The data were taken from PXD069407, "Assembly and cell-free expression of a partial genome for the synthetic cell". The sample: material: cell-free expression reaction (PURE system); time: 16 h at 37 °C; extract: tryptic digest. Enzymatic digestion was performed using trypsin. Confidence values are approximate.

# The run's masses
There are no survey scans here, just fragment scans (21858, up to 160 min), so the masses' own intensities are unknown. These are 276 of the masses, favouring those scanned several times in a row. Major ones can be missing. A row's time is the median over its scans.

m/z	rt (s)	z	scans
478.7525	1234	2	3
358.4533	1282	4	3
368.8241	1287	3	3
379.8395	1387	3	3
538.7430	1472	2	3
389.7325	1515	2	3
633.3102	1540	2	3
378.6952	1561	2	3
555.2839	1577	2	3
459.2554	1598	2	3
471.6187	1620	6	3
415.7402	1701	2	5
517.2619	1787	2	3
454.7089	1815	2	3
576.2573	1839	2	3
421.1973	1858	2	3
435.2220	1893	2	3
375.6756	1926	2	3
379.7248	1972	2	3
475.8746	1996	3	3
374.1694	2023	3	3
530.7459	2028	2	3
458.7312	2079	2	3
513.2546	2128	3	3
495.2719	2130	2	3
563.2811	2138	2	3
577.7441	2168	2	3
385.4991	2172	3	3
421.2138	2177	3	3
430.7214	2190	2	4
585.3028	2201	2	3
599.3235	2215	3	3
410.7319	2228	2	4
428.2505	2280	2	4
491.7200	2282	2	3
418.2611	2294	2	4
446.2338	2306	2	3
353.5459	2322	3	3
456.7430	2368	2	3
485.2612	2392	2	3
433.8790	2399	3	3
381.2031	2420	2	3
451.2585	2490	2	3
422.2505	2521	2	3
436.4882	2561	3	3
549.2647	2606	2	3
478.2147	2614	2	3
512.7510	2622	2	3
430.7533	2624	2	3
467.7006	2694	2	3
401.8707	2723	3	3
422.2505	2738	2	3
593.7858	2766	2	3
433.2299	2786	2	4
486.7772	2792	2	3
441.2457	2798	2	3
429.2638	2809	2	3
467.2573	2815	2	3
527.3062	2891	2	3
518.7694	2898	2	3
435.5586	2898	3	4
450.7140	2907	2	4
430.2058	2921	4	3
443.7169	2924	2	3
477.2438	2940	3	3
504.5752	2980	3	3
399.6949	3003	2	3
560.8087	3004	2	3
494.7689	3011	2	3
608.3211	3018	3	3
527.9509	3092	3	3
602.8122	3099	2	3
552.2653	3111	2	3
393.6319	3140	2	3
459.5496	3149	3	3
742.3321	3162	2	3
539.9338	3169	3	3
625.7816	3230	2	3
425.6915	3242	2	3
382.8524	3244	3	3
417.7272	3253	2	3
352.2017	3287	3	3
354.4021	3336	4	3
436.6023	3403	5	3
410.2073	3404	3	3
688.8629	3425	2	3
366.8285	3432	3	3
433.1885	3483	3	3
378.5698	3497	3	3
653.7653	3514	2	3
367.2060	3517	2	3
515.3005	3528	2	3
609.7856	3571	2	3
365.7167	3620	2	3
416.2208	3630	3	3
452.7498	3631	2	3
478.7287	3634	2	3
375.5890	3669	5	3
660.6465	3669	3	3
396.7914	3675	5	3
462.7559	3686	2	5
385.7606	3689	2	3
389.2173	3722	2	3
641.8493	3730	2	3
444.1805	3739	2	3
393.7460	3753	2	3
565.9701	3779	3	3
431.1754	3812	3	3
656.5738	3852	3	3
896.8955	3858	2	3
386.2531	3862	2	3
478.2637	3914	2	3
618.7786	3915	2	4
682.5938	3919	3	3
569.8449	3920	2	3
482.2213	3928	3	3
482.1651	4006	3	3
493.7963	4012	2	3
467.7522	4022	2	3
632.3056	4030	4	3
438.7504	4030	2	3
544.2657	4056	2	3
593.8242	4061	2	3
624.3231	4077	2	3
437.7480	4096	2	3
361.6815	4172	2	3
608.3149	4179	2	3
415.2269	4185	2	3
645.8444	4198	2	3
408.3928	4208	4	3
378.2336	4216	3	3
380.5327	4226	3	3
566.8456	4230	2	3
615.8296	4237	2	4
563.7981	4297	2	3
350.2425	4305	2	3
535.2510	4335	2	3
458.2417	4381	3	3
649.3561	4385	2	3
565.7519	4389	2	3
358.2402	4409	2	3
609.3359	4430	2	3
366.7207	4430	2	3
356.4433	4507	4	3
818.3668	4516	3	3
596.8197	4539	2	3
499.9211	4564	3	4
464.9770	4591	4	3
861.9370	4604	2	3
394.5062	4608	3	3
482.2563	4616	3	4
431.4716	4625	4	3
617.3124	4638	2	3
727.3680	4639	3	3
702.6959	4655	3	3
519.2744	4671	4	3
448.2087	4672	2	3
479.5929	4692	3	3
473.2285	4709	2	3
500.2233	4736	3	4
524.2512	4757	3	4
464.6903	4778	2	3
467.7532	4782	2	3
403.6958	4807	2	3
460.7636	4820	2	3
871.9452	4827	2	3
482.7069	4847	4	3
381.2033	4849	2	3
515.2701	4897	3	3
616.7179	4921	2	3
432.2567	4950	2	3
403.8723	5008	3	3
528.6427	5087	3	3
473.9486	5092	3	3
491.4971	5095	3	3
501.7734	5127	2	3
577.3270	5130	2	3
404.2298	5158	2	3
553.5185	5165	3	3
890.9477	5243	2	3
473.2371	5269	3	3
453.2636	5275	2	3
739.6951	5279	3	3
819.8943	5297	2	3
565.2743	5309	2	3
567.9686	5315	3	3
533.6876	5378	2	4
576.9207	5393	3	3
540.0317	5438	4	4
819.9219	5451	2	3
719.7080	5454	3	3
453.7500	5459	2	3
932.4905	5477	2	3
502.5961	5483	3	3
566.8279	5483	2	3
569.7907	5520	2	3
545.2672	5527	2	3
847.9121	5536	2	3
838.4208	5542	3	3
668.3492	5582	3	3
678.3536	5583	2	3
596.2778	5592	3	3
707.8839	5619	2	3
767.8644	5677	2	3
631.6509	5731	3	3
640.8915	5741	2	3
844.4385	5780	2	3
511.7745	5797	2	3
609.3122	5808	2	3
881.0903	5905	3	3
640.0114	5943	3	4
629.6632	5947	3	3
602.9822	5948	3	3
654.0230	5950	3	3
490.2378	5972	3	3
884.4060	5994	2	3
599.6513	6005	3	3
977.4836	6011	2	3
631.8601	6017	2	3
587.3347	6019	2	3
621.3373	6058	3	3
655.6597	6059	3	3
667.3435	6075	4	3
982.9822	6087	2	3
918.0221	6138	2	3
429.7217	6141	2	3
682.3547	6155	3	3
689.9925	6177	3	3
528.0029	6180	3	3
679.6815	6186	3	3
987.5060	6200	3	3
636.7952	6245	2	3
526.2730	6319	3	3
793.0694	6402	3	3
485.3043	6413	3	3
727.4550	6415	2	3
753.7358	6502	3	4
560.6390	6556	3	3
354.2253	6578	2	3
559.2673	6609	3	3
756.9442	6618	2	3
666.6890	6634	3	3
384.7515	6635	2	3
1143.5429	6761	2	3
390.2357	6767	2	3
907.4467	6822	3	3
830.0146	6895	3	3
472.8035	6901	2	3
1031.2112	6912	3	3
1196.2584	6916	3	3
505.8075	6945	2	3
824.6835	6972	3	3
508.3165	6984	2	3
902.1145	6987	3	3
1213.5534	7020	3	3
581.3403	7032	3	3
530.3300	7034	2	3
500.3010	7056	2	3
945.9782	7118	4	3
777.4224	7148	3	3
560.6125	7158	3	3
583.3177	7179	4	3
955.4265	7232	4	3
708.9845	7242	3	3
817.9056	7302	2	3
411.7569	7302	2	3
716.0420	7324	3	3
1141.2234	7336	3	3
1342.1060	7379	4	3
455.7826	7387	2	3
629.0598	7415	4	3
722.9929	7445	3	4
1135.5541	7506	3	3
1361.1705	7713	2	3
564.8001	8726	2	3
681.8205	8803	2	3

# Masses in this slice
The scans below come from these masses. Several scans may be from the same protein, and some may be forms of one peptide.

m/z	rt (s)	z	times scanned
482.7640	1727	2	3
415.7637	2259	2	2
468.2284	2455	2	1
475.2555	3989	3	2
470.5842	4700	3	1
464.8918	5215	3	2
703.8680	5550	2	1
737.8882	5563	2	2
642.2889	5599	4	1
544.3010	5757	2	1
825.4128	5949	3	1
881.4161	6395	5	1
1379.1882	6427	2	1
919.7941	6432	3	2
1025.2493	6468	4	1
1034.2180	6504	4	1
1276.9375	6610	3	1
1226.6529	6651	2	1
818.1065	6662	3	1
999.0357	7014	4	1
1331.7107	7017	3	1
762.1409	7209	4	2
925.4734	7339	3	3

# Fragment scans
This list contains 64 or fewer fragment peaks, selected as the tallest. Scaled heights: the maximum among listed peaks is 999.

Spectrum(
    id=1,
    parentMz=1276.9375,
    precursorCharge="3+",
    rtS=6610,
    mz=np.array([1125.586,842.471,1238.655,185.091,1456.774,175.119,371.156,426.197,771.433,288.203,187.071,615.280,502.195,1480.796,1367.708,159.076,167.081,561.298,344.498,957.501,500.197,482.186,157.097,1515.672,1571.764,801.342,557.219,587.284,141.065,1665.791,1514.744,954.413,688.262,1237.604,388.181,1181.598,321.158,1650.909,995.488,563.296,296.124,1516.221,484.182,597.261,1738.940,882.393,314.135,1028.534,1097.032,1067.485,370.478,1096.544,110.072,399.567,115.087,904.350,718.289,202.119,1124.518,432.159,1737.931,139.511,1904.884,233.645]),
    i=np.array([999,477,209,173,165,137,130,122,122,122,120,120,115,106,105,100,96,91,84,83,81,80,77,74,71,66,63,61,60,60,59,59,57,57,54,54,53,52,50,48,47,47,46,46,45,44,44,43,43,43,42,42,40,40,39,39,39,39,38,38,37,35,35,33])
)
Leading candidate: GEPSEGMLCSFSELGISDDHSGIIELPADAPIGTDIR (prob. 99%)
Protein: Phenylalanine--tRNA ligase beta subunit (pheT, P07395, Escherichia coli)
Interpreted peaks:
ion	m/z
H immonium	110.072
internal PS-CO	157.097
a2	159.076
internal PS-H2O	167.081
y1	175.119
internal PS	185.091
b2	187.071
y3^2	202.119
y2	288.203
internal EPS-H2O	296.124
internal EPS	314.135
b4	371.156
b5-H2O	482.186
b5	500.197
internal PSEGM	502.195
b6	557.219
y5	561.298
y11^2	563.296
internal PSEGML	615.280
b7	688.262
y7	771.433
b8	801.342
y8	842.471
b9	904.350
y9	957.501
y10	1028.534
y21^2	1096.544
y11	1125.586
y23^2	1181.598
y13	1367.708
y14	1480.796
y29^2	1514.744
y16	1650.909
y17	1737.931
y17 iso1	1738.940

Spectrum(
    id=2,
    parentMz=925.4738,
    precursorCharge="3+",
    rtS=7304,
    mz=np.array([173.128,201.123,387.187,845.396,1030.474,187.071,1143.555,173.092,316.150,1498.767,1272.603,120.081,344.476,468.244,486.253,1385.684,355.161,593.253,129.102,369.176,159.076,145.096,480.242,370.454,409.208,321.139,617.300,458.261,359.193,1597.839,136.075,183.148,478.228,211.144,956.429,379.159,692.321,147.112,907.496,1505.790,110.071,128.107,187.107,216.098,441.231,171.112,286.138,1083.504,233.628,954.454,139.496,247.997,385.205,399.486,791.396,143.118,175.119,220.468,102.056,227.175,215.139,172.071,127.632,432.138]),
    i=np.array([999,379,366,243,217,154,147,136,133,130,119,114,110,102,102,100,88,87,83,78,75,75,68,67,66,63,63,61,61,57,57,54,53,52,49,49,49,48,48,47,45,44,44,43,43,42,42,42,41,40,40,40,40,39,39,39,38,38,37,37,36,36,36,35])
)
Leading candidate: SIDAVVDVTNYVLLELGQPMHAFDK (prob. 99%)
Protein: Phenylalanine--tRNA ligase beta subunit (pheT, P07395, Escherichia coli)
Interpreted peaks:
ion	m/z
E immonium	102.056
H immonium	110.071
F immonium	120.081
y1-H2O	129.102
Y immonium	136.075
internal AV-CO	143.118
y1	147.112
internal DA-CO	159.076
internal AV	171.112
a2	173.128
internal DA	187.071
b2	201.123
internal TN	216.098
internal LL	227.175
internal DAV	286.138
b3	316.150
a4	359.193
b4-H2O	369.176
internal TNY	379.159
internal DAVV	385.205
b4	387.187
y3	409.208
a5	458.261
b5-H2O	468.244
y8-H2O^2	478.228
y4	480.242
b5	486.253
y5	617.300
y7	845.396
y8-NH3	956.429
y9	1030.474
y10	1143.555
y11	1272.603
y12	1385.684
y13	1498.767
y14	1597.839

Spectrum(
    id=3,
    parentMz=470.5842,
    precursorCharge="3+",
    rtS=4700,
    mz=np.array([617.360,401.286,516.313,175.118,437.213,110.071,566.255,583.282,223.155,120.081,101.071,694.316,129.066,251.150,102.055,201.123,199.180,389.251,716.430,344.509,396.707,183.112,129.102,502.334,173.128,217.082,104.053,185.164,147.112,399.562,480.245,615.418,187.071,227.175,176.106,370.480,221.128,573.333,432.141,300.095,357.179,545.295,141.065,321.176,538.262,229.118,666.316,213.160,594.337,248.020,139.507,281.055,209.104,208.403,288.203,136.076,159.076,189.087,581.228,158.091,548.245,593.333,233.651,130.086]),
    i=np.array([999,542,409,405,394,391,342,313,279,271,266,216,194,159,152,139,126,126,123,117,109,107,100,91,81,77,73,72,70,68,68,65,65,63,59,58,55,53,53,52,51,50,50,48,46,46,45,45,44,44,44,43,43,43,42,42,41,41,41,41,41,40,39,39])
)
Leading candidate: HIADEQVTDILR (prob. 99%)
Protein: Phenylalanine--tRNA ligase beta subunit (pheT, P07395, Escherichia coli)
Interpreted peaks:
ion	m/z
Q immonium	101.071
E immonium	102.055
H immonium	110.071
y1-NH3	158.091
internal AD-CO	159.076
internal VT-CO	173.128
y1	175.118
internal VT-H2O	183.112
internal AD	187.071
internal TD-CO	189.087
internal IL-CO	199.180
internal VT	201.123
internal TD	217.082
a2	223.155
internal IL	227.175
internal DI	229.118
b2	251.150
y2	288.203
internal EQV	357.179
y3	401.286
b4	437.213
y4	516.313
a5	538.262
b5-H2O	548.245
b5	566.255
y5	617.360
a6	666.316
b6	694.316
y6	716.430

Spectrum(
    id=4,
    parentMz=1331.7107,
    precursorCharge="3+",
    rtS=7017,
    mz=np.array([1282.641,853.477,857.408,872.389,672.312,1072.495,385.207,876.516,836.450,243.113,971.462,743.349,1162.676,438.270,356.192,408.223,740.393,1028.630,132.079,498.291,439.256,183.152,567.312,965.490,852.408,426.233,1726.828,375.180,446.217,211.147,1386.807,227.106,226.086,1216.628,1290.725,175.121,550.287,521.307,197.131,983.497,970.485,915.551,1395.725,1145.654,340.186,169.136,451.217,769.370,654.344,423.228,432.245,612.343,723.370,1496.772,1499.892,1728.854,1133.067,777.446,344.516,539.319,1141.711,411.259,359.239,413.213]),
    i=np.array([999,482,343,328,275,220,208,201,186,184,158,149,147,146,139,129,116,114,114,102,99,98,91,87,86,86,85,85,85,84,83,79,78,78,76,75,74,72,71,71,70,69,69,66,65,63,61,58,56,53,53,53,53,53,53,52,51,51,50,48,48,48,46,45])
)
Leading candidate: DVAVLNQLPLVQPEIVPVGATIDDTLPITVEAPEACPR (prob. 99%)
Protein: Phenylalanine--tRNA ligase beta subunit (pheT, P07395, Escherichia coli)
Interpreted peaks:
ion	m/z
y1	175.121
internal PEI	340.186
internal LNQ	356.192
y3	375.180
b4	385.207
internal PITV	411.259
internal PVGAT	426.233
internal PLVQ	438.270
internal PEIV	439.256
y4	446.217
b5	498.291
internal PVGATI	539.319
y6	672.312
b7-NH3	723.370
b7	740.393
y7	743.349
b8-NH3	836.450
b8	853.477
y8	872.389
y9	971.462
y22^2	1133.067
b11-NH3	1145.654
b11	1162.676
y12	1282.641
y13	1395.725
y14	1496.772
y16	1726.828

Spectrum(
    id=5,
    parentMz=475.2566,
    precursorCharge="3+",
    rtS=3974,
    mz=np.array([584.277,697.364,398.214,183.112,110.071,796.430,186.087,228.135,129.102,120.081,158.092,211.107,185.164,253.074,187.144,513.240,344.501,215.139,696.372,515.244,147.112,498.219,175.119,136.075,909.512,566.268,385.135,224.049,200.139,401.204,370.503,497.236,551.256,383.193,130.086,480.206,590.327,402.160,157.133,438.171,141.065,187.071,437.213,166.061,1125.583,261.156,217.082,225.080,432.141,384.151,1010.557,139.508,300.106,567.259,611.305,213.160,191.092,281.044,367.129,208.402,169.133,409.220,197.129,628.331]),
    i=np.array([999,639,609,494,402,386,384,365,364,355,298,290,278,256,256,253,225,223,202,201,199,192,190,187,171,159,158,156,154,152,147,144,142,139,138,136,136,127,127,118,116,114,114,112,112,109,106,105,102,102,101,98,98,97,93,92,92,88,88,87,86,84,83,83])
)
Leading candidate: LNADTLVIADHNK (prob. 99%)
Protein: Phenylalanine--tRNA ligase beta subunit (pheT, P07395, Escherichia coli)
Interpreted peaks:
ion	m/z
H immonium	110.071
y1-H2O	129.102
y1-NH3	130.086
y1	147.112
internal NA-CO	158.092
internal LV-CO	185.164
internal NA	186.087
internal AD	187.071
internal TL-CO	187.144
internal TL-H2O	197.129
a2	200.139
b2-NH3	211.107
internal LV	213.160
internal TL	215.139
internal DT	217.082
b2	228.135
y2	261.156
y3	398.214
internal ADTL	401.204
internal NADT	402.160
internal IADH	437.213
internal ADHN	438.171
b5-H2O	497.236
b5-NH3	498.219
y4	513.240
b5	515.244
y5-H2O	566.268
y5-NH3	567.259
y5	584.277
b6-NH3	611.305
b6	628.331
y6	697.364
y7	796.430
y8	909.512
y9	1010.557
y10	1125.583

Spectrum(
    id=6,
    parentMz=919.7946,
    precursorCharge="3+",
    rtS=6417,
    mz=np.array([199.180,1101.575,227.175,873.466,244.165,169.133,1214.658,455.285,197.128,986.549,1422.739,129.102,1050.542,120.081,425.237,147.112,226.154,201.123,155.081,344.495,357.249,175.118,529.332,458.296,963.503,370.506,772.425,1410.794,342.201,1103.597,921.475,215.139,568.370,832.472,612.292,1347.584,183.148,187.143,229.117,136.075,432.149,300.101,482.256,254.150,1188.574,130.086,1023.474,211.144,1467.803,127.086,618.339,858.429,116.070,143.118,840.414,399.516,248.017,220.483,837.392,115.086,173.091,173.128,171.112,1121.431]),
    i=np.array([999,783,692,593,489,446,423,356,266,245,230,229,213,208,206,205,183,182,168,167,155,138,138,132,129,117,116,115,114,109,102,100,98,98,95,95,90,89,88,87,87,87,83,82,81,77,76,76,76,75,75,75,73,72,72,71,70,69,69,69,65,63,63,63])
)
Leading candidate: LLIDIC[+305.0682]GGEAGPVIDITNEATLPK (prob. 80%); alternatively another sequence or form (prob. 20%)
Protein: Phenylalanine--tRNA ligase beta subunit (pheT, P07395, Escherichia coli), if the peptide is right
Interpreted peaks:
ion	m/z
internal GP-CO	127.086
y1-H2O	129.102
y1-NH3	130.086
y1	147.112
internal GP	155.081
internal PV-CO	169.133
internal AT	173.091
internal LP-CO	183.148
internal IT-CO	187.143
internal PV	197.128
a2	199.180
internal ID-CO	201.123
internal LP	211.144
internal IT	215.139
y2-H2O	226.154
b2	227.175
internal ID	229.117
y2	244.165
internal GPV	254.150
internal LID	342.201
y3	357.249
internal PVID	425.237
b4	455.285
y4	458.296
y5	529.332
b5	568.370
y7	772.425
y8	873.466
y9	986.549
y10	1101.575
y11	1214.658
b11	1347.584
y14	1467.803

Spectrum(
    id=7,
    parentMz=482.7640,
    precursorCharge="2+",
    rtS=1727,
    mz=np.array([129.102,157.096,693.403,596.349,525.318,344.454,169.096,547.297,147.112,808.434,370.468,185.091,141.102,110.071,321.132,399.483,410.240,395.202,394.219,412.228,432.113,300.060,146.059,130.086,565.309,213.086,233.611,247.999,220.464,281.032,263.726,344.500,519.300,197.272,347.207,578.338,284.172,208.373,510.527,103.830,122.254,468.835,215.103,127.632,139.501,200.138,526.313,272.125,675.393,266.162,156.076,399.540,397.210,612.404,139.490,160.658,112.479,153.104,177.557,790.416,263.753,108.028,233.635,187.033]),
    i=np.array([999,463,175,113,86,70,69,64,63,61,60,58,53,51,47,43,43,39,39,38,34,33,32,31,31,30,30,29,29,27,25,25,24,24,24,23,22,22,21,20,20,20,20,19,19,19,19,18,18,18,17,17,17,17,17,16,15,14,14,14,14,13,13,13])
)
Leading candidate: GVDPALQHK (prob. 99%)
Protein: Phenylalanine--tRNA ligase beta subunit (pheT, P07395, Escherichia coli)
Interpreted peaks:
ion	m/z
H immonium	110.071
a2	129.102
y1-NH3	130.086
internal PA-CO	141.102
y1	147.112
b2	157.096
internal PA	169.096
internal DP-CO	185.091
internal DP	213.086
internal VD	215.103
y2-H2O	266.162
b3	272.125
y2	284.172
y6^2	347.207
y3-H2O	394.219
y3-NH3	395.202
internal DPAL	397.210
internal PALQ	410.240
y3	412.228
y4	525.318
internal PALQH	547.297
y5	596.349
y6	693.403
y7-H2O	790.416
y7	808.434

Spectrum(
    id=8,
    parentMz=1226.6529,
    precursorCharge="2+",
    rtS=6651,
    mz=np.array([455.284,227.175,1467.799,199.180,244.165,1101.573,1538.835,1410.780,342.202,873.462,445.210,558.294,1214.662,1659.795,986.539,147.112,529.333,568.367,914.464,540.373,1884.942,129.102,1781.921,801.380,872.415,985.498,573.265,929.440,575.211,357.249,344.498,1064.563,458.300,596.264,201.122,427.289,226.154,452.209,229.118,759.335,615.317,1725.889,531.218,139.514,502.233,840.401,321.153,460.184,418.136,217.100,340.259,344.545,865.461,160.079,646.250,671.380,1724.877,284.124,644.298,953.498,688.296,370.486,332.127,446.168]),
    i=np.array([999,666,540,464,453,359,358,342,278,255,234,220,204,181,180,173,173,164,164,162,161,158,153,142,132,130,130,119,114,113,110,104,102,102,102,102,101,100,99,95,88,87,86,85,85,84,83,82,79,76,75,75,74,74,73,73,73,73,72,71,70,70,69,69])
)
Leading candidate: LLIDICGGEAGPVIDITNEATLPK (prob. 99%)
Protein: Phenylalanine--tRNA ligase beta subunit (pheT, P07395, Escherichia coli)
Interpreted peaks:
ion	m/z
y1-H2O	129.102
y1	147.112
a2	199.180
internal ID-CO	201.122
internal IC	217.100
y2-H2O	226.154
b2	227.175
internal ID	229.118
y2	244.165
internal DIC	332.127
b3	340.259
internal LID	342.202
y3	357.249
a4	427.289
internal IDIC	445.210
b4	455.284
y4	458.300
y5	529.333
a5	540.373
b5	568.367
b6	671.380
y8	873.462
b9	914.464
b10	985.498
y9	986.539
y10	1101.573
y11	1214.662
y13	1410.780
y14	1467.799
y15	1538.835
y18	1781.921
y19	1884.942

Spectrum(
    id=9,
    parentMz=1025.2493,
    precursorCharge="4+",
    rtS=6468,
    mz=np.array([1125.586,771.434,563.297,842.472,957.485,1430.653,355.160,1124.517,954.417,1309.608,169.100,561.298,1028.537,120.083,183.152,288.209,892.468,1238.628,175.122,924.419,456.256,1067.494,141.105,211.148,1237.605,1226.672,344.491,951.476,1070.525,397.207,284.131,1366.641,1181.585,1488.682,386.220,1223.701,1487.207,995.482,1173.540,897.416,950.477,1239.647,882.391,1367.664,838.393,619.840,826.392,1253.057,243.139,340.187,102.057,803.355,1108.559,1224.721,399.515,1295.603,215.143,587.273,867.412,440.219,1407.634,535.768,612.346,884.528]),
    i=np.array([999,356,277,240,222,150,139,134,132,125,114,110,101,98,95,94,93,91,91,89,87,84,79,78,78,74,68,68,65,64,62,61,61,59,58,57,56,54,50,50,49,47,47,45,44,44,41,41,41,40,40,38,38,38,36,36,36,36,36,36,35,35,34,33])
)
Against scan 1, this peptide measures about 269.18 Da heavier. Shared peaks include scan 1's y5, y7, y8, y9, y10, y11, y11^2 and y23^2. Moved by the same mass: scan 1's b2 to 456.256 (b4 here), b6 to 826.392 (b8 here), b8 to 1070.525 (b10 here), b9 to 1173.540 (b11 here).
Leading candidate: LRGEPSEGMLCSFSELGISDDHSGIIELPADAPIGTDIR (prob. 90%)
Protein: Phenylalanine--tRNA ligase beta subunit (pheT, P07395, Escherichia coli)
Interpreted peaks:
ion	m/z
F immonium	120.083
y1	175.122
internal ELP	340.187
internal PADA	355.160
y7^2	386.220
internal LPAD	397.207
b4	456.256
b10^2	535.768
y5	561.298
y11^2	563.297
b11^2	587.273
y12^2	619.840
y7	771.434
b15-H2O^2	803.355
b8	826.392
y8	842.472
b17^2	897.416
y9	957.485
y10	1028.537
b10	1070.525
y11-NH3	1108.559
y11	1125.586
b11	1173.540
y23^2	1181.585
b24^2	1253.057
b25^2	1309.608
b13	1407.634
b27^2	1430.653
b28^2	1487.207

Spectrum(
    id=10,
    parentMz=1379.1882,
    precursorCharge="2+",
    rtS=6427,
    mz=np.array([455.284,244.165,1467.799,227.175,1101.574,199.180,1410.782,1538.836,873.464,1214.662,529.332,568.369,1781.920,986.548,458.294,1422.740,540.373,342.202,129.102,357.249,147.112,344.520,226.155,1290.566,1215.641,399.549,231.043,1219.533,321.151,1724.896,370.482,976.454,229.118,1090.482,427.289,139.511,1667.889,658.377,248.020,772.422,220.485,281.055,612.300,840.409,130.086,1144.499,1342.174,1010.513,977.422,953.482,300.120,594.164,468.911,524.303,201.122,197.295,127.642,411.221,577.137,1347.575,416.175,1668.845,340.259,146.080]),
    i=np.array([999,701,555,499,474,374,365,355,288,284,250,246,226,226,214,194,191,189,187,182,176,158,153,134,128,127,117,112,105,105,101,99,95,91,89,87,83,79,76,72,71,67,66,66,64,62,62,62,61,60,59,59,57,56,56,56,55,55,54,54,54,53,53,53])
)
Against scan 8, the neutral mass is about 305.07 Da heavier. Recurring here: that scan's y8, y9, y10, y11, y13, y14, y15 and y18. Moved by the same mass: that scan's b6 to 976.454, b9 to 1219.533, b10 to 1290.566.
Leading candidate: LLIDIC[+305.0682]GGEAGPVIDITNEATLPK (prob. 90%)
Protein: Phenylalanine--tRNA ligase beta subunit (pheT, P07395, Escherichia coli)
Interpreted peaks:
ion	m/z
y1-H2O	129.102
y1-NH3	130.086
y1	147.112
a2	199.180
internal ID-CO	201.122
y2-H2O	226.155
b2	227.175
internal ID	229.118
y2	244.165
b3	340.259
internal LID	342.202
y3	357.249
internal TNEA	416.175
a4	427.289
b4	455.284
y4	458.294
y5	529.332
a5	540.373
b5	568.369
y6	658.377
y7	772.422
y8	873.464
b6	976.454
y9	986.548
b8	1090.482
y10	1101.574
y11	1214.662
b9	1219.533
b10	1290.566
b11	1347.575
y13	1410.782
y14	1467.799
y15	1538.836
y16	1667.889
y17	1724.896
y18	1781.920

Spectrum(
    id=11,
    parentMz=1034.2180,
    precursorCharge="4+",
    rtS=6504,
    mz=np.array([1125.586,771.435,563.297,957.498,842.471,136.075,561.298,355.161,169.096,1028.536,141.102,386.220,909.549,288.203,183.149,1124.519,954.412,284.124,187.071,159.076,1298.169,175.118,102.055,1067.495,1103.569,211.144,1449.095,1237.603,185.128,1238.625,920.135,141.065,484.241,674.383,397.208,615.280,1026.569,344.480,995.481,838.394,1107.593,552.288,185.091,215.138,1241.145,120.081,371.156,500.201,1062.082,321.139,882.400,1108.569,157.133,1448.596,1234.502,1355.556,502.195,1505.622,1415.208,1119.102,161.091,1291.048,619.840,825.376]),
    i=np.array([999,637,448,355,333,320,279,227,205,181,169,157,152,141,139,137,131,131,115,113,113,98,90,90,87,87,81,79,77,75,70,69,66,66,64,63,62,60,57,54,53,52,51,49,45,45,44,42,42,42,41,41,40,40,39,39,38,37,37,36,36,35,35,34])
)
Leading candidate: GEPSEGMLC[+305.0682]SFSELGISDDHSGIIELPADAPIGTDIR (prob. 30%); alternatively another sequence or form (prob. 70%)
Protein: Phenylalanine--tRNA ligase beta subunit (pheT, P07395, Escherichia coli), if the peptide is right
Interpreted peaks:
ion	m/z
E immonium	102.055
F immonium	120.081
internal PA-CO	141.102
a2	159.076
internal PA	169.096
y1	175.118
internal LP-CO	183.149
internal PS	185.091
b2	187.071
internal LP	211.144
b3	284.124
y2	288.203
internal PADA	355.161
b4	371.156
y7^2	386.220
internal LPAD	397.208
internal PIGTD	484.241
b5	500.201
internal PSEGM	502.195
y5	561.298
y11^2	563.297
internal PSEGML	615.280
y12^2	619.840
y6	674.383
y7	771.435
y8	842.471
y9	957.498
y10	1028.536
y11-NH3	1108.569
y11	1125.586
b25^2	1448.596
b25^2 iso1	1449.095

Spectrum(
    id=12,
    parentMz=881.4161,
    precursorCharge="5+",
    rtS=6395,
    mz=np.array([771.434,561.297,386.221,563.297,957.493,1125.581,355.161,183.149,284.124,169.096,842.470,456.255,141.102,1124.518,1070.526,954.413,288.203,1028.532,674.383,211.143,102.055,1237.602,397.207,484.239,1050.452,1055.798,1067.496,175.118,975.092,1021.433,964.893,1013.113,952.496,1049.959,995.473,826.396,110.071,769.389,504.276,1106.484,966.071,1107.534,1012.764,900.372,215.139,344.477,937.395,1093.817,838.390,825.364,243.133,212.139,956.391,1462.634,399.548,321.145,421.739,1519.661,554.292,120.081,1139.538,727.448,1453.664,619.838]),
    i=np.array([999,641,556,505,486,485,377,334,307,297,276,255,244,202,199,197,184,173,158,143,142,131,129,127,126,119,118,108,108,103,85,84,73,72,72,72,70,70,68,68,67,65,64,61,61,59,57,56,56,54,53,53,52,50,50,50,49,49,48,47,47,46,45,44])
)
Compared with scan 9, this peptide measures about 305.08 Da heavier. Recurring here: scan 9's y7, y7^2, y8, y9, y10, y11, y11^2 and y12^2.
Leading candidate: LRGEPSEGMLC[+305.0682]SFSELGISDDHSGIIELPADAPIGTDIR (prob. 85%); alternatively another sequence or form (prob. 15%)
Protein: Phenylalanine--tRNA ligase beta subunit (pheT, P07395, Escherichia coli)
Interpreted peaks:
ion	m/z
E immonium	102.055
H immonium	110.071
F immonium	120.081
internal PA-CO	141.102
internal PA	169.096
y1	175.118
internal LP-CO	183.149
internal LP	211.143
internal EL-CO	215.139
internal EL	243.133
internal GEP	284.124
y2	288.203
internal PADA	355.161
y7^2	386.221
internal LPAD	397.207
y8^2	421.739
b4	456.255
internal PIGTD	484.239
y4	504.276
y11-H2O^2	554.292
y5	561.297
y11^2	563.297
y12^2	619.838
y6	674.383
b7	769.389
y7	771.434
b8	826.396
y8	842.470
b14^2	900.372
b24^3	937.395
y9	957.493
b15^2	964.893
b25^3	975.092
b16^2	1021.433
y10	1028.532
b27^3	1055.798
b10	1070.526
b18^2	1106.484
y11	1125.581

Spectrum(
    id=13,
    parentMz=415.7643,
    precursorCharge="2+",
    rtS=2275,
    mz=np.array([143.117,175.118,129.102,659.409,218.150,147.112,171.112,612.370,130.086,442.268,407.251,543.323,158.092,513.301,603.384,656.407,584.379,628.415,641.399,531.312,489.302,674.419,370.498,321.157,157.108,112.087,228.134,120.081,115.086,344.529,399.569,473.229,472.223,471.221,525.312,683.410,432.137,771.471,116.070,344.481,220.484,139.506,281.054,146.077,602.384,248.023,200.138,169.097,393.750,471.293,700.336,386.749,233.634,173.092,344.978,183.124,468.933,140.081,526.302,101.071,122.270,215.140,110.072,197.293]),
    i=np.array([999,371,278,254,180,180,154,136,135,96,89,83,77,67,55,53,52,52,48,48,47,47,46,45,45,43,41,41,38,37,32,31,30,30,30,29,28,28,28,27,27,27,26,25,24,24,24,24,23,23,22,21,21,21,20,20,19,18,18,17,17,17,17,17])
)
Leading candidate: RATITLR (prob. 99%)
Protein: Phenylalanine--tRNA ligase beta subunit (pheT, P07395, Escherichia coli)
Interpreted peaks:
ion	m/z
R-NH3 immonium	112.087
y1-H2O	157.108
y1-NH3	158.092
y1	175.118
precursor-NH3^2	407.251
b5-H2O	525.312
b5-NH3	526.302
b5	543.323
y5	603.384
a6	628.415
b6	656.407
y6	674.419

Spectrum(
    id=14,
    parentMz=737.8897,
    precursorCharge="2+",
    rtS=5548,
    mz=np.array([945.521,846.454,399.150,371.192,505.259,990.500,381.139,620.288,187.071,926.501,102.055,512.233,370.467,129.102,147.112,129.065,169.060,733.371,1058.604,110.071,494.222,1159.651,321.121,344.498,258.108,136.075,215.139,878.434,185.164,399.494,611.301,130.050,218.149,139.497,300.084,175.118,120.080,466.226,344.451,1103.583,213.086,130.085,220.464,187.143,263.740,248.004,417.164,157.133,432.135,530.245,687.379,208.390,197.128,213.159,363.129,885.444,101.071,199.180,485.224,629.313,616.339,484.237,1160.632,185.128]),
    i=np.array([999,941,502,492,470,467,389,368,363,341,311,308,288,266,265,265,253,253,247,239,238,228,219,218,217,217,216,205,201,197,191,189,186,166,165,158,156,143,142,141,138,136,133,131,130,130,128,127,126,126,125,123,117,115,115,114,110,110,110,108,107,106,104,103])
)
Leading candidate: EGETLVLLDGTEAK (prob. 90%)
Protein: Phenylalanine--tRNA ligase beta subunit (pheT, P07395, Escherichia coli)
Interpreted peaks:
ion	m/z
a1	102.055
y1-H2O	129.102
y1-NH3	130.085
y1	147.112
b2-H2O	169.060
internal LV-CO	185.164
b2	187.071
internal TL-CO	187.143
internal TL-H2O	197.128
internal LV	213.159
internal TL	215.139
y2	218.149
b4-H2O	399.150
b4	417.164
y5	505.259
b5-H2O	512.233
b5	530.245
b6-H2O	611.301
y6	620.288
b6	629.313
y7	733.371
y8	846.454
y9	945.521
y10	1058.604
y11	1159.651

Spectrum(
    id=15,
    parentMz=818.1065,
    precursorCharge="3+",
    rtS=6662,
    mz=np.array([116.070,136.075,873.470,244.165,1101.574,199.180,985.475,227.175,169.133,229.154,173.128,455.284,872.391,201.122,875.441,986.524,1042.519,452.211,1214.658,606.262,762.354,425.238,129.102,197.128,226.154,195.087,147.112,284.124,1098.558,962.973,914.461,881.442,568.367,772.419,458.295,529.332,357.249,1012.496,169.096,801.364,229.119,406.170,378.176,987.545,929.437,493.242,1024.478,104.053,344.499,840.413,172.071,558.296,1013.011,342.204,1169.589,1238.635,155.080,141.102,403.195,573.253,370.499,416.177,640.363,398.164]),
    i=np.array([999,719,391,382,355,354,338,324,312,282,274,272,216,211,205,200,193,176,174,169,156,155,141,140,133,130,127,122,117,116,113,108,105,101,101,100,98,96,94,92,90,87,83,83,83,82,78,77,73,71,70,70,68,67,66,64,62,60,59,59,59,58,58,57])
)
Same neutral mass as scan 8, in a different charge state and at about the same time. The peaks in common include scan 8's y1, y2, y3, y4, y5, y8, y10 and y11.
Leading candidate: LLIDICGGEAGPVIDITNEATLPK (prob. 99%)
Protein: Phenylalanine--tRNA ligase beta subunit (pheT, P07395, Escherichia coli)
Interpreted peaks:
ion	m/z
y1-H2O	129.102
y1	147.112
a2	199.180
y2-H2O	226.154
b2	227.175
y2	244.165
y3	357.249
internal TNEA	416.177
internal PVID	425.238
b4	455.284
y4	458.295
y5	529.332
b5	568.367
y6-H2O	640.363
y7	772.419
y8	873.470
b9	914.461
b11	1042.519
y10	1101.574
y11	1214.658
b13	1238.635

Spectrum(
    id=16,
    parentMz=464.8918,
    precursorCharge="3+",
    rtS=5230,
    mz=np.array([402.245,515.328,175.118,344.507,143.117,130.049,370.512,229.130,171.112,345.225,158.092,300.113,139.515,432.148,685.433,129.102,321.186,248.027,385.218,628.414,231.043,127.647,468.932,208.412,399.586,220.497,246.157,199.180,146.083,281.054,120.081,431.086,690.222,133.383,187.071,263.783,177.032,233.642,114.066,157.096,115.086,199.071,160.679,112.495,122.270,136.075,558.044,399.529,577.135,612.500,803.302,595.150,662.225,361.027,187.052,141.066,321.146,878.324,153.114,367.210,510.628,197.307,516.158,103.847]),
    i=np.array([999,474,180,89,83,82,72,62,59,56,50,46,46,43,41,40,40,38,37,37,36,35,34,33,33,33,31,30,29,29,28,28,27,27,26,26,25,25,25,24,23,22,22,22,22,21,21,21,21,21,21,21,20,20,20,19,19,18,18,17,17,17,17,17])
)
Leading candidate: ADC[+305.0682]LGIIGVAR (prob. 90%)
Protein: Phenylalanine--tRNA ligase beta subunit (pheT, P07395, Escherichia coli)
Interpreted peaks:
ion	m/z
internal GV-CO	129.102
internal LG-CO	143.117
internal GV	157.096
y1-NH3	158.092
internal LG	171.112
y1	175.118
b2	187.071
y2-NH3	229.130
y2	246.157
y3	345.225
y4-NH3	385.218
y4	402.245
y5	515.328
b3-H2O	577.135
b3	595.150
y6	628.414
y7	685.433
b4-H2O	690.222
b6	878.324

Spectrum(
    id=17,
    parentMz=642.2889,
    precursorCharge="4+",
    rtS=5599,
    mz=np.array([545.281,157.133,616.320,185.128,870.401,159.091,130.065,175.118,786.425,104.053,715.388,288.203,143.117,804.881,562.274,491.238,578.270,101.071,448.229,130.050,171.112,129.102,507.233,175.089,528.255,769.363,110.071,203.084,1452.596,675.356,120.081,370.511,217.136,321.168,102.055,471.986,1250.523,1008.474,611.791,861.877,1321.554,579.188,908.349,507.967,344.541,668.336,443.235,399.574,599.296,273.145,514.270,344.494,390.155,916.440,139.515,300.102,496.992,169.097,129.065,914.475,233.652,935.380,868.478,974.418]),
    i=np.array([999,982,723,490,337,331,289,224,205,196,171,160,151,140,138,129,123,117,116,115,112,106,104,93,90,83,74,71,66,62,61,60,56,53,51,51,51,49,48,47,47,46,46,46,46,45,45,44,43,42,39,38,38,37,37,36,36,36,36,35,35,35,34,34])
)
Leading candidate: LGC[+305.0682]EVTEGKDEWQAVAPSWR (prob. 90%)
Protein: Phenylalanine--tRNA ligase beta subunit (pheT, P07395, Escherichia coli)
Interpreted peaks:
ion	m/z
Q immonium	101.071
E immonium	102.055
a2	143.117
W immonium	159.091
b2	171.112
y1	175.118
y4^2	273.145
y3	448.229
y4-NH3	528.255
y4	545.281
b3	579.188
y5-NH3	599.296
y5	616.320
y6	715.388
y7	786.425
b6	908.349
y8	914.475

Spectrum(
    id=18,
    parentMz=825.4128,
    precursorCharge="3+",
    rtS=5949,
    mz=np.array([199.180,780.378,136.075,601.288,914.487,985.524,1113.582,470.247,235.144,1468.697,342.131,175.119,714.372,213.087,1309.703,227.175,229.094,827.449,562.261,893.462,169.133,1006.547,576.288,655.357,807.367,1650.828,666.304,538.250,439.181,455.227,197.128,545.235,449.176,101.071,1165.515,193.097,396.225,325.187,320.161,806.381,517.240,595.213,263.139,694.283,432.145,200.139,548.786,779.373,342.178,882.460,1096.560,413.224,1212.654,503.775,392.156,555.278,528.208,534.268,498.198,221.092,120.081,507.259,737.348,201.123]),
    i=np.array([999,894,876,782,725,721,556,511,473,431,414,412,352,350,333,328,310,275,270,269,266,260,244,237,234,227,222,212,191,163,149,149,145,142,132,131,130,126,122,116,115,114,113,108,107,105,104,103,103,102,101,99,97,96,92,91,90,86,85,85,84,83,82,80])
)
Leading candidate: VYGYNNIPDEPVQASLIMGTHR (prob. 99%)
Protein: Phenylalanine--tRNA ligase beta subunit (pheT, P07395, Escherichia coli)
Interpreted peaks:
ion	m/z
Q immonium	101.071
Y immonium	136.075
internal PV-CO	169.133
y1	175.119
internal YG-CO	193.097
internal PV	197.128
internal LI-CO	199.180
internal SL	201.123
internal PD	213.087
internal YG	221.092
internal LI	227.175
internal NN	229.094
a2	235.144
b2	263.139
b3	320.161
internal NIP	325.187
internal PDE	342.131
internal NNI	342.178
internal YNN	392.156
internal PVQA	396.225
y3	413.224
internal PDEP	439.181
internal GYNN	449.176
y4	470.247
internal YGYN	498.198
internal PDEPV	538.250
y10-NH3^2	548.786
y5	601.288
y12^2	655.357
b6-NH3	694.283
y6	714.372
b7-H2O	806.381
b7-NH3	807.367
y7	827.449
y16^2	882.460
y8	914.487
y9	985.524
y10-NH3	1096.560
y10	1113.582
b10	1165.515
y11	1212.654
y12	1309.703
y15	1650.828

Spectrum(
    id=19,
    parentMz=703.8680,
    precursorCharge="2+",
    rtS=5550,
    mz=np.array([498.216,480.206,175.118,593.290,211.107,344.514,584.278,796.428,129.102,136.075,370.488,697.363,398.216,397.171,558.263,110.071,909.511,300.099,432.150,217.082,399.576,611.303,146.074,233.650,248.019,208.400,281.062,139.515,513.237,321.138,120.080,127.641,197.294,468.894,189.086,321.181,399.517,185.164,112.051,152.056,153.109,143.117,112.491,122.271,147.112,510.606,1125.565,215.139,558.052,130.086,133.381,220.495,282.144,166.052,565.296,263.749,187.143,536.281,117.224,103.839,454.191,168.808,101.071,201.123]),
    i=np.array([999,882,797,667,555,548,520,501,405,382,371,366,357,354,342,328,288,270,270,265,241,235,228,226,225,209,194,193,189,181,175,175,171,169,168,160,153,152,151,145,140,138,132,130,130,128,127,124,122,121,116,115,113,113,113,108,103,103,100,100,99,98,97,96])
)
Relative to scan 5, the neutral mass is about 17.03 Da lighter. The peaks in common include scan 5's y1, y3, y4, y5, y6, y7 and y8. Moved by the same mass: that scan's b2 to 211.107, b5 to 498.216, b6 to 611.303.
Leading candidate: LN[-17.0265]ADTLVIADHNK (prob. 75%); alternatively another sequence or form (prob. 25%)
Protein: Phenylalanine--tRNA ligase beta subunit (pheT, P07395, Escherichia coli), if the peptide is right
Interpreted peaks:
ion	m/z
H immonium	110.071
y1-H2O	129.102
y1-NH3	130.086
y1	147.112
internal TL-CO	187.143
internal DT-CO	189.086
b2	211.107
internal TL	215.139
internal DT	217.082
b3	282.144
b4	397.171
y3	398.216
b5-H2O	480.206
b5	498.216
y4	513.237
y5	584.278
b6-H2O	593.290
b6	611.303
y6	697.363
y7	796.428
y8	909.511

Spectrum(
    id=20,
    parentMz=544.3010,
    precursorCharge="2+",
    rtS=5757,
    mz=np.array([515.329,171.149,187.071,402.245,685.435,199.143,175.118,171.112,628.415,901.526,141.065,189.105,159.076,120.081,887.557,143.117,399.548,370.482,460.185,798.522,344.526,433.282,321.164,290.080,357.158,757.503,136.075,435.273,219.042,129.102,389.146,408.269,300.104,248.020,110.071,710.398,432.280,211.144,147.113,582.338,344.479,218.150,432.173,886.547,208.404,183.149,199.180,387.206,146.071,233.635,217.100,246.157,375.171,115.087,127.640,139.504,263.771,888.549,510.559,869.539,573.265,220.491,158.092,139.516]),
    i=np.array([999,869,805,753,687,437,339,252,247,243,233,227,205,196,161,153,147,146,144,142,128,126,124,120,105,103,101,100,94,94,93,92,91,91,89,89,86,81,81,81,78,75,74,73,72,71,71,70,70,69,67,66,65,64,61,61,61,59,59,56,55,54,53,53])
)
Against scan 16, the neutral mass is about 305.07 Da lighter. Recurring here: that scan's b2, y1, y2, y4, y5, y6 and y7. Moved by the same mass: scan 16's b3 to 290.080, b6 to 573.265.
Leading candidate: ADCLGIIGVAR (prob. 99%)
Protein: Phenylalanine--tRNA ligase beta subunit (pheT, P07395, Escherichia coli)
Interpreted peaks:
ion	m/z
internal LG-CO	143.117
y1-NH3	158.092
a2	159.076
internal LG	171.112
y1	175.118
b2	187.071
internal CL-CO	189.105
internal CL	217.100
internal DC	219.042
y2	246.157
b3	290.080
internal CLGI	387.206
internal DCLG	389.146
y4	402.245
b5	460.185
y5	515.329
b6	573.265
y6	628.415
y7	685.435
y8	798.522
y9	901.526

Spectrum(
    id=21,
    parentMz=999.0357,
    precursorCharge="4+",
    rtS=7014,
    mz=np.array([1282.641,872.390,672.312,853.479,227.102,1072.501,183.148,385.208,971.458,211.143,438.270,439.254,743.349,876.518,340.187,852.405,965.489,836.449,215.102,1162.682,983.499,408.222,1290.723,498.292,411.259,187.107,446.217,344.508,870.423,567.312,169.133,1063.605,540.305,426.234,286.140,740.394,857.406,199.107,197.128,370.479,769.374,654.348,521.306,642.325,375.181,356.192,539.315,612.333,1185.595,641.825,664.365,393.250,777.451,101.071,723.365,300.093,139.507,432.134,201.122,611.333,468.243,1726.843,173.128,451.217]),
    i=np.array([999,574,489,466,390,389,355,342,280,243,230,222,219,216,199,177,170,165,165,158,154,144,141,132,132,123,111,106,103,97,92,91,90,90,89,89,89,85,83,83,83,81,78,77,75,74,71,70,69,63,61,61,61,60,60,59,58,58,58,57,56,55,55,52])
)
Same neutral mass as scan 4, in a different charge state and at about the same time. The peaks in common include that scan's y3, y4, y6, y7, y8, y9, y12 and y16.
Leading candidate: DVAVLNQLPLVQPEIVPVGATIDDTLPITVEAPEACPR (prob. 99%)
Protein: Phenylalanine--tRNA ligase beta subunit (pheT, P07395, Escherichia coli)
Interpreted peaks:
ion	m/z
Q immonium	101.071
internal VP-CO	169.133
internal TV-CO	173.128
internal LP-CO	183.148
a2	187.107
internal VP	197.128
internal PE-CO	199.107
internal TV	201.122
internal LP	211.143
b2	215.102
internal PE	227.102
b3	286.140
internal PEI	340.187
internal LNQ	356.192
y3	375.181
b4	385.208
internal PITV	411.259
internal PVGAT	426.234
internal PLVQ	438.270
internal PEIV	439.254
y4	446.217
internal QPEI	468.243
b5	498.292
internal PVGATI	539.315
internal PITVE	540.305
b6	612.333
y12^2	641.825
y12^2 iso1	642.325
internal PLVQPE	664.365
y6	672.312
b7-NH3	723.365
b7	740.394
y7	743.349
b8-NH3	836.449
b8	853.479
y8	872.390
y9	971.458
b10	1063.605
y10	1072.501
b11	1162.682
y11	1185.595
y12	1282.641
y16	1726.843

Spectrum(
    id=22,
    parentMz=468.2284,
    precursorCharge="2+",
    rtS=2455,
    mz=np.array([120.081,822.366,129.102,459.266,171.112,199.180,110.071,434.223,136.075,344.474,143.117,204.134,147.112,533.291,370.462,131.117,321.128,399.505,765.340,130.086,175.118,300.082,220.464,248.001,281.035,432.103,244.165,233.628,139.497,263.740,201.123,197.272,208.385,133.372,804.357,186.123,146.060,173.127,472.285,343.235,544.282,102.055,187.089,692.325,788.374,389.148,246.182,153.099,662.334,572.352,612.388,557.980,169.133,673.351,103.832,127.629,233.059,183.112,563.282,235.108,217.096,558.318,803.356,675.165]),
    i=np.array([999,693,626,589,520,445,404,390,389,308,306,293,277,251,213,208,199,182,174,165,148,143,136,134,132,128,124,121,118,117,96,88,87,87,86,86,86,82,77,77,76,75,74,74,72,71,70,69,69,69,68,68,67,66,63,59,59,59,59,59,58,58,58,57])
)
Leading candidate: LGCEVTEGK (prob. 99%)
Protein: Phenylalanine--tRNA ligase beta subunit (pheT, P07395, Escherichia coli)
Interpreted peaks:
ion	m/z
E immonium	102.055
y1-H2O	129.102
y1-NH3	130.086
a2	143.117
y1	147.112
b2	171.112
y2-H2O	186.123
y2	204.134
internal GCEV	389.148
y4	434.223
y5	533.291
y6	662.334
y7	765.340
y8-H2O	804.357
y8	822.366

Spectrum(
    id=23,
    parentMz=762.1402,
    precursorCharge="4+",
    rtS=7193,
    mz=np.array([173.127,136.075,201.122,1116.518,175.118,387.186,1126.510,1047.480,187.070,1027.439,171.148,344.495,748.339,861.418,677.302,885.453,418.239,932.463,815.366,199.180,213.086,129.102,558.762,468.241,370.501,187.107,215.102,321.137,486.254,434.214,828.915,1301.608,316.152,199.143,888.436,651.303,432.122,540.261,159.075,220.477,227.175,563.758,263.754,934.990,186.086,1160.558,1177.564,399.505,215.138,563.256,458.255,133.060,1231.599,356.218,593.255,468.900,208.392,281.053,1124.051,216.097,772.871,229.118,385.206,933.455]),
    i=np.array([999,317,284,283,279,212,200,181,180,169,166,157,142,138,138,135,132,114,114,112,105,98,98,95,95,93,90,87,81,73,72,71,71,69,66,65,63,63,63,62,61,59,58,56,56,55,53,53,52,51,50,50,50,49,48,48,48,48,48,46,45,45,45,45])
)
Compared with scan 2, this peptide measures about 271.13 Da heavier. Shared peaks include scan 2's b2, b3, b4 and b5. Shifted by that mass: scan 2's y1 to 418.239 (y3 here), y5 to 888.436 (y7 here), y7 to 1116.518 (y9 here), y9 to 1301.608 (y11 here).
Leading candidate: SIDAVVDVTNYVLLELGQPMHAFDKDR (prob. 99%)
Protein: Phenylalanine--tRNA ligase beta subunit (pheT, P07395, Escherichia coli)
Interpreted peaks:
ion	m/z
Y immonium	136.075
internal DA-CO	159.075
internal VV-CO	171.148
a2	173.127
y1	175.118
internal GQ	186.086
internal DA	187.070
internal VD-CO	187.107
internal VV	199.143
internal LL-CO	199.180
b2	201.122
internal VD	215.102
internal TN	216.097
internal LL	227.175
internal ID	229.118
b3	316.152
internal LLE	356.218
internal DAVV	385.206
b4	387.186
y3	418.239
b5-H2O	468.241
b5	486.254
y9^2	558.762
y11^2	651.303
y14^2	828.915
y15^2	885.453
y7	888.436
y16^2	934.990
y9	1116.518
y19^2	1124.051
b11-NH3	1160.558
b11	1177.564
y11	1301.608
Likely also present: WDRDELPDVIDALANEMQR, 3+, precursor 762.70. Ions: y3 434.214, y4 563.256, y5 677.302, y6 748.339, b6 815.366, y7 861.418, y8 932.463, b8 1027.439, y9 1047.480, b9 1126.510

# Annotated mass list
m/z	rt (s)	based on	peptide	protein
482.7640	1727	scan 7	GVDPALQHK	pheT
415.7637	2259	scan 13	RATITLR	pheT
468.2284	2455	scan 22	LGCEVTEGK	pheT
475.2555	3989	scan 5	LNADTLVIADHNK	pheT
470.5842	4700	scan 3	HIADEQVTDILR	pheT
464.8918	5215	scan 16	ADC[+305.0682]LGIIGVAR	pheT
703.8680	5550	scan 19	LN[-17.0265]ADTLVIADHNK (uncertain)	pheT, if the peptide is right
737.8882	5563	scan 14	EGETLVLLDGTEAK	pheT
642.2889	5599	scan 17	LGC[+305.0682]EVTEGKDEWQAVAPSWR	pheT
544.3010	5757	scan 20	ADCLGIIGVAR	pheT
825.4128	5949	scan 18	VYGYNNIPDEPVQASLIMGTHR	pheT
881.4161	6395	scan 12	LRGEPSEGMLC[+305.0682]SFSELGISDDHSGIIELPADAPIGTDIR	pheT
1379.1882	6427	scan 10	LLIDIC[+305.0682]GGEAGPVIDITNEATLPK	pheT
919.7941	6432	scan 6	LLIDIC[+305.0682]GGEAGPVIDITNEATLPK (uncertain)	pheT, if the peptide is right
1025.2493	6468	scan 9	LRGEPSEGMLCSFSELGISDDHSGIIELPADAPIGTDIR	pheT
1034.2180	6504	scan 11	GEPSEGMLC[+305.0682]SFSELGISDDHSGIIELPADAPIGTDIR (only a guess)	pheT, if the peptide is right
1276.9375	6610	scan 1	GEPSEGMLCSFSELGISDDHSGIIELPADAPIGTDIR	pheT
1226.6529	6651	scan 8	LLIDICGGEAGPVIDITNEATLPK	pheT
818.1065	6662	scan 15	LLIDICGGEAGPVIDITNEATLPK	pheT
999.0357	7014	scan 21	DVAVLNQLPLVQPEIVPVGATIDDTLPITVEAPEACPR	pheT
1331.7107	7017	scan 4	DVAVLNQLPLVQPEIVPVGATIDDTLPITVEAPEACPR	pheT
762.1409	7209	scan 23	SIDAVVDVTNYVLLELGQPMHAFDKDR	pheT
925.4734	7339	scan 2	SIDAVVDVTNYVLLELGQPMHAFDK	pheT

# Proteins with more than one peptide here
- Scans 1, 2, 3, 4, 5, 7, 8, 9, 10, 12, 13, 14, 15, 16, 17, 18, 20, 21, 22 and 23: 15 peptides of Phenylalanine--tRNA ligase beta subunit (pheT, P07395, Escherichia coli). These scans cover residues 110-148, 167-215, 245-271, 283-309, 363-371, 379-409, 420-431, 433-452 and 468-489 of its 795 residues. Scans 6, 11 and 19 may belong here too.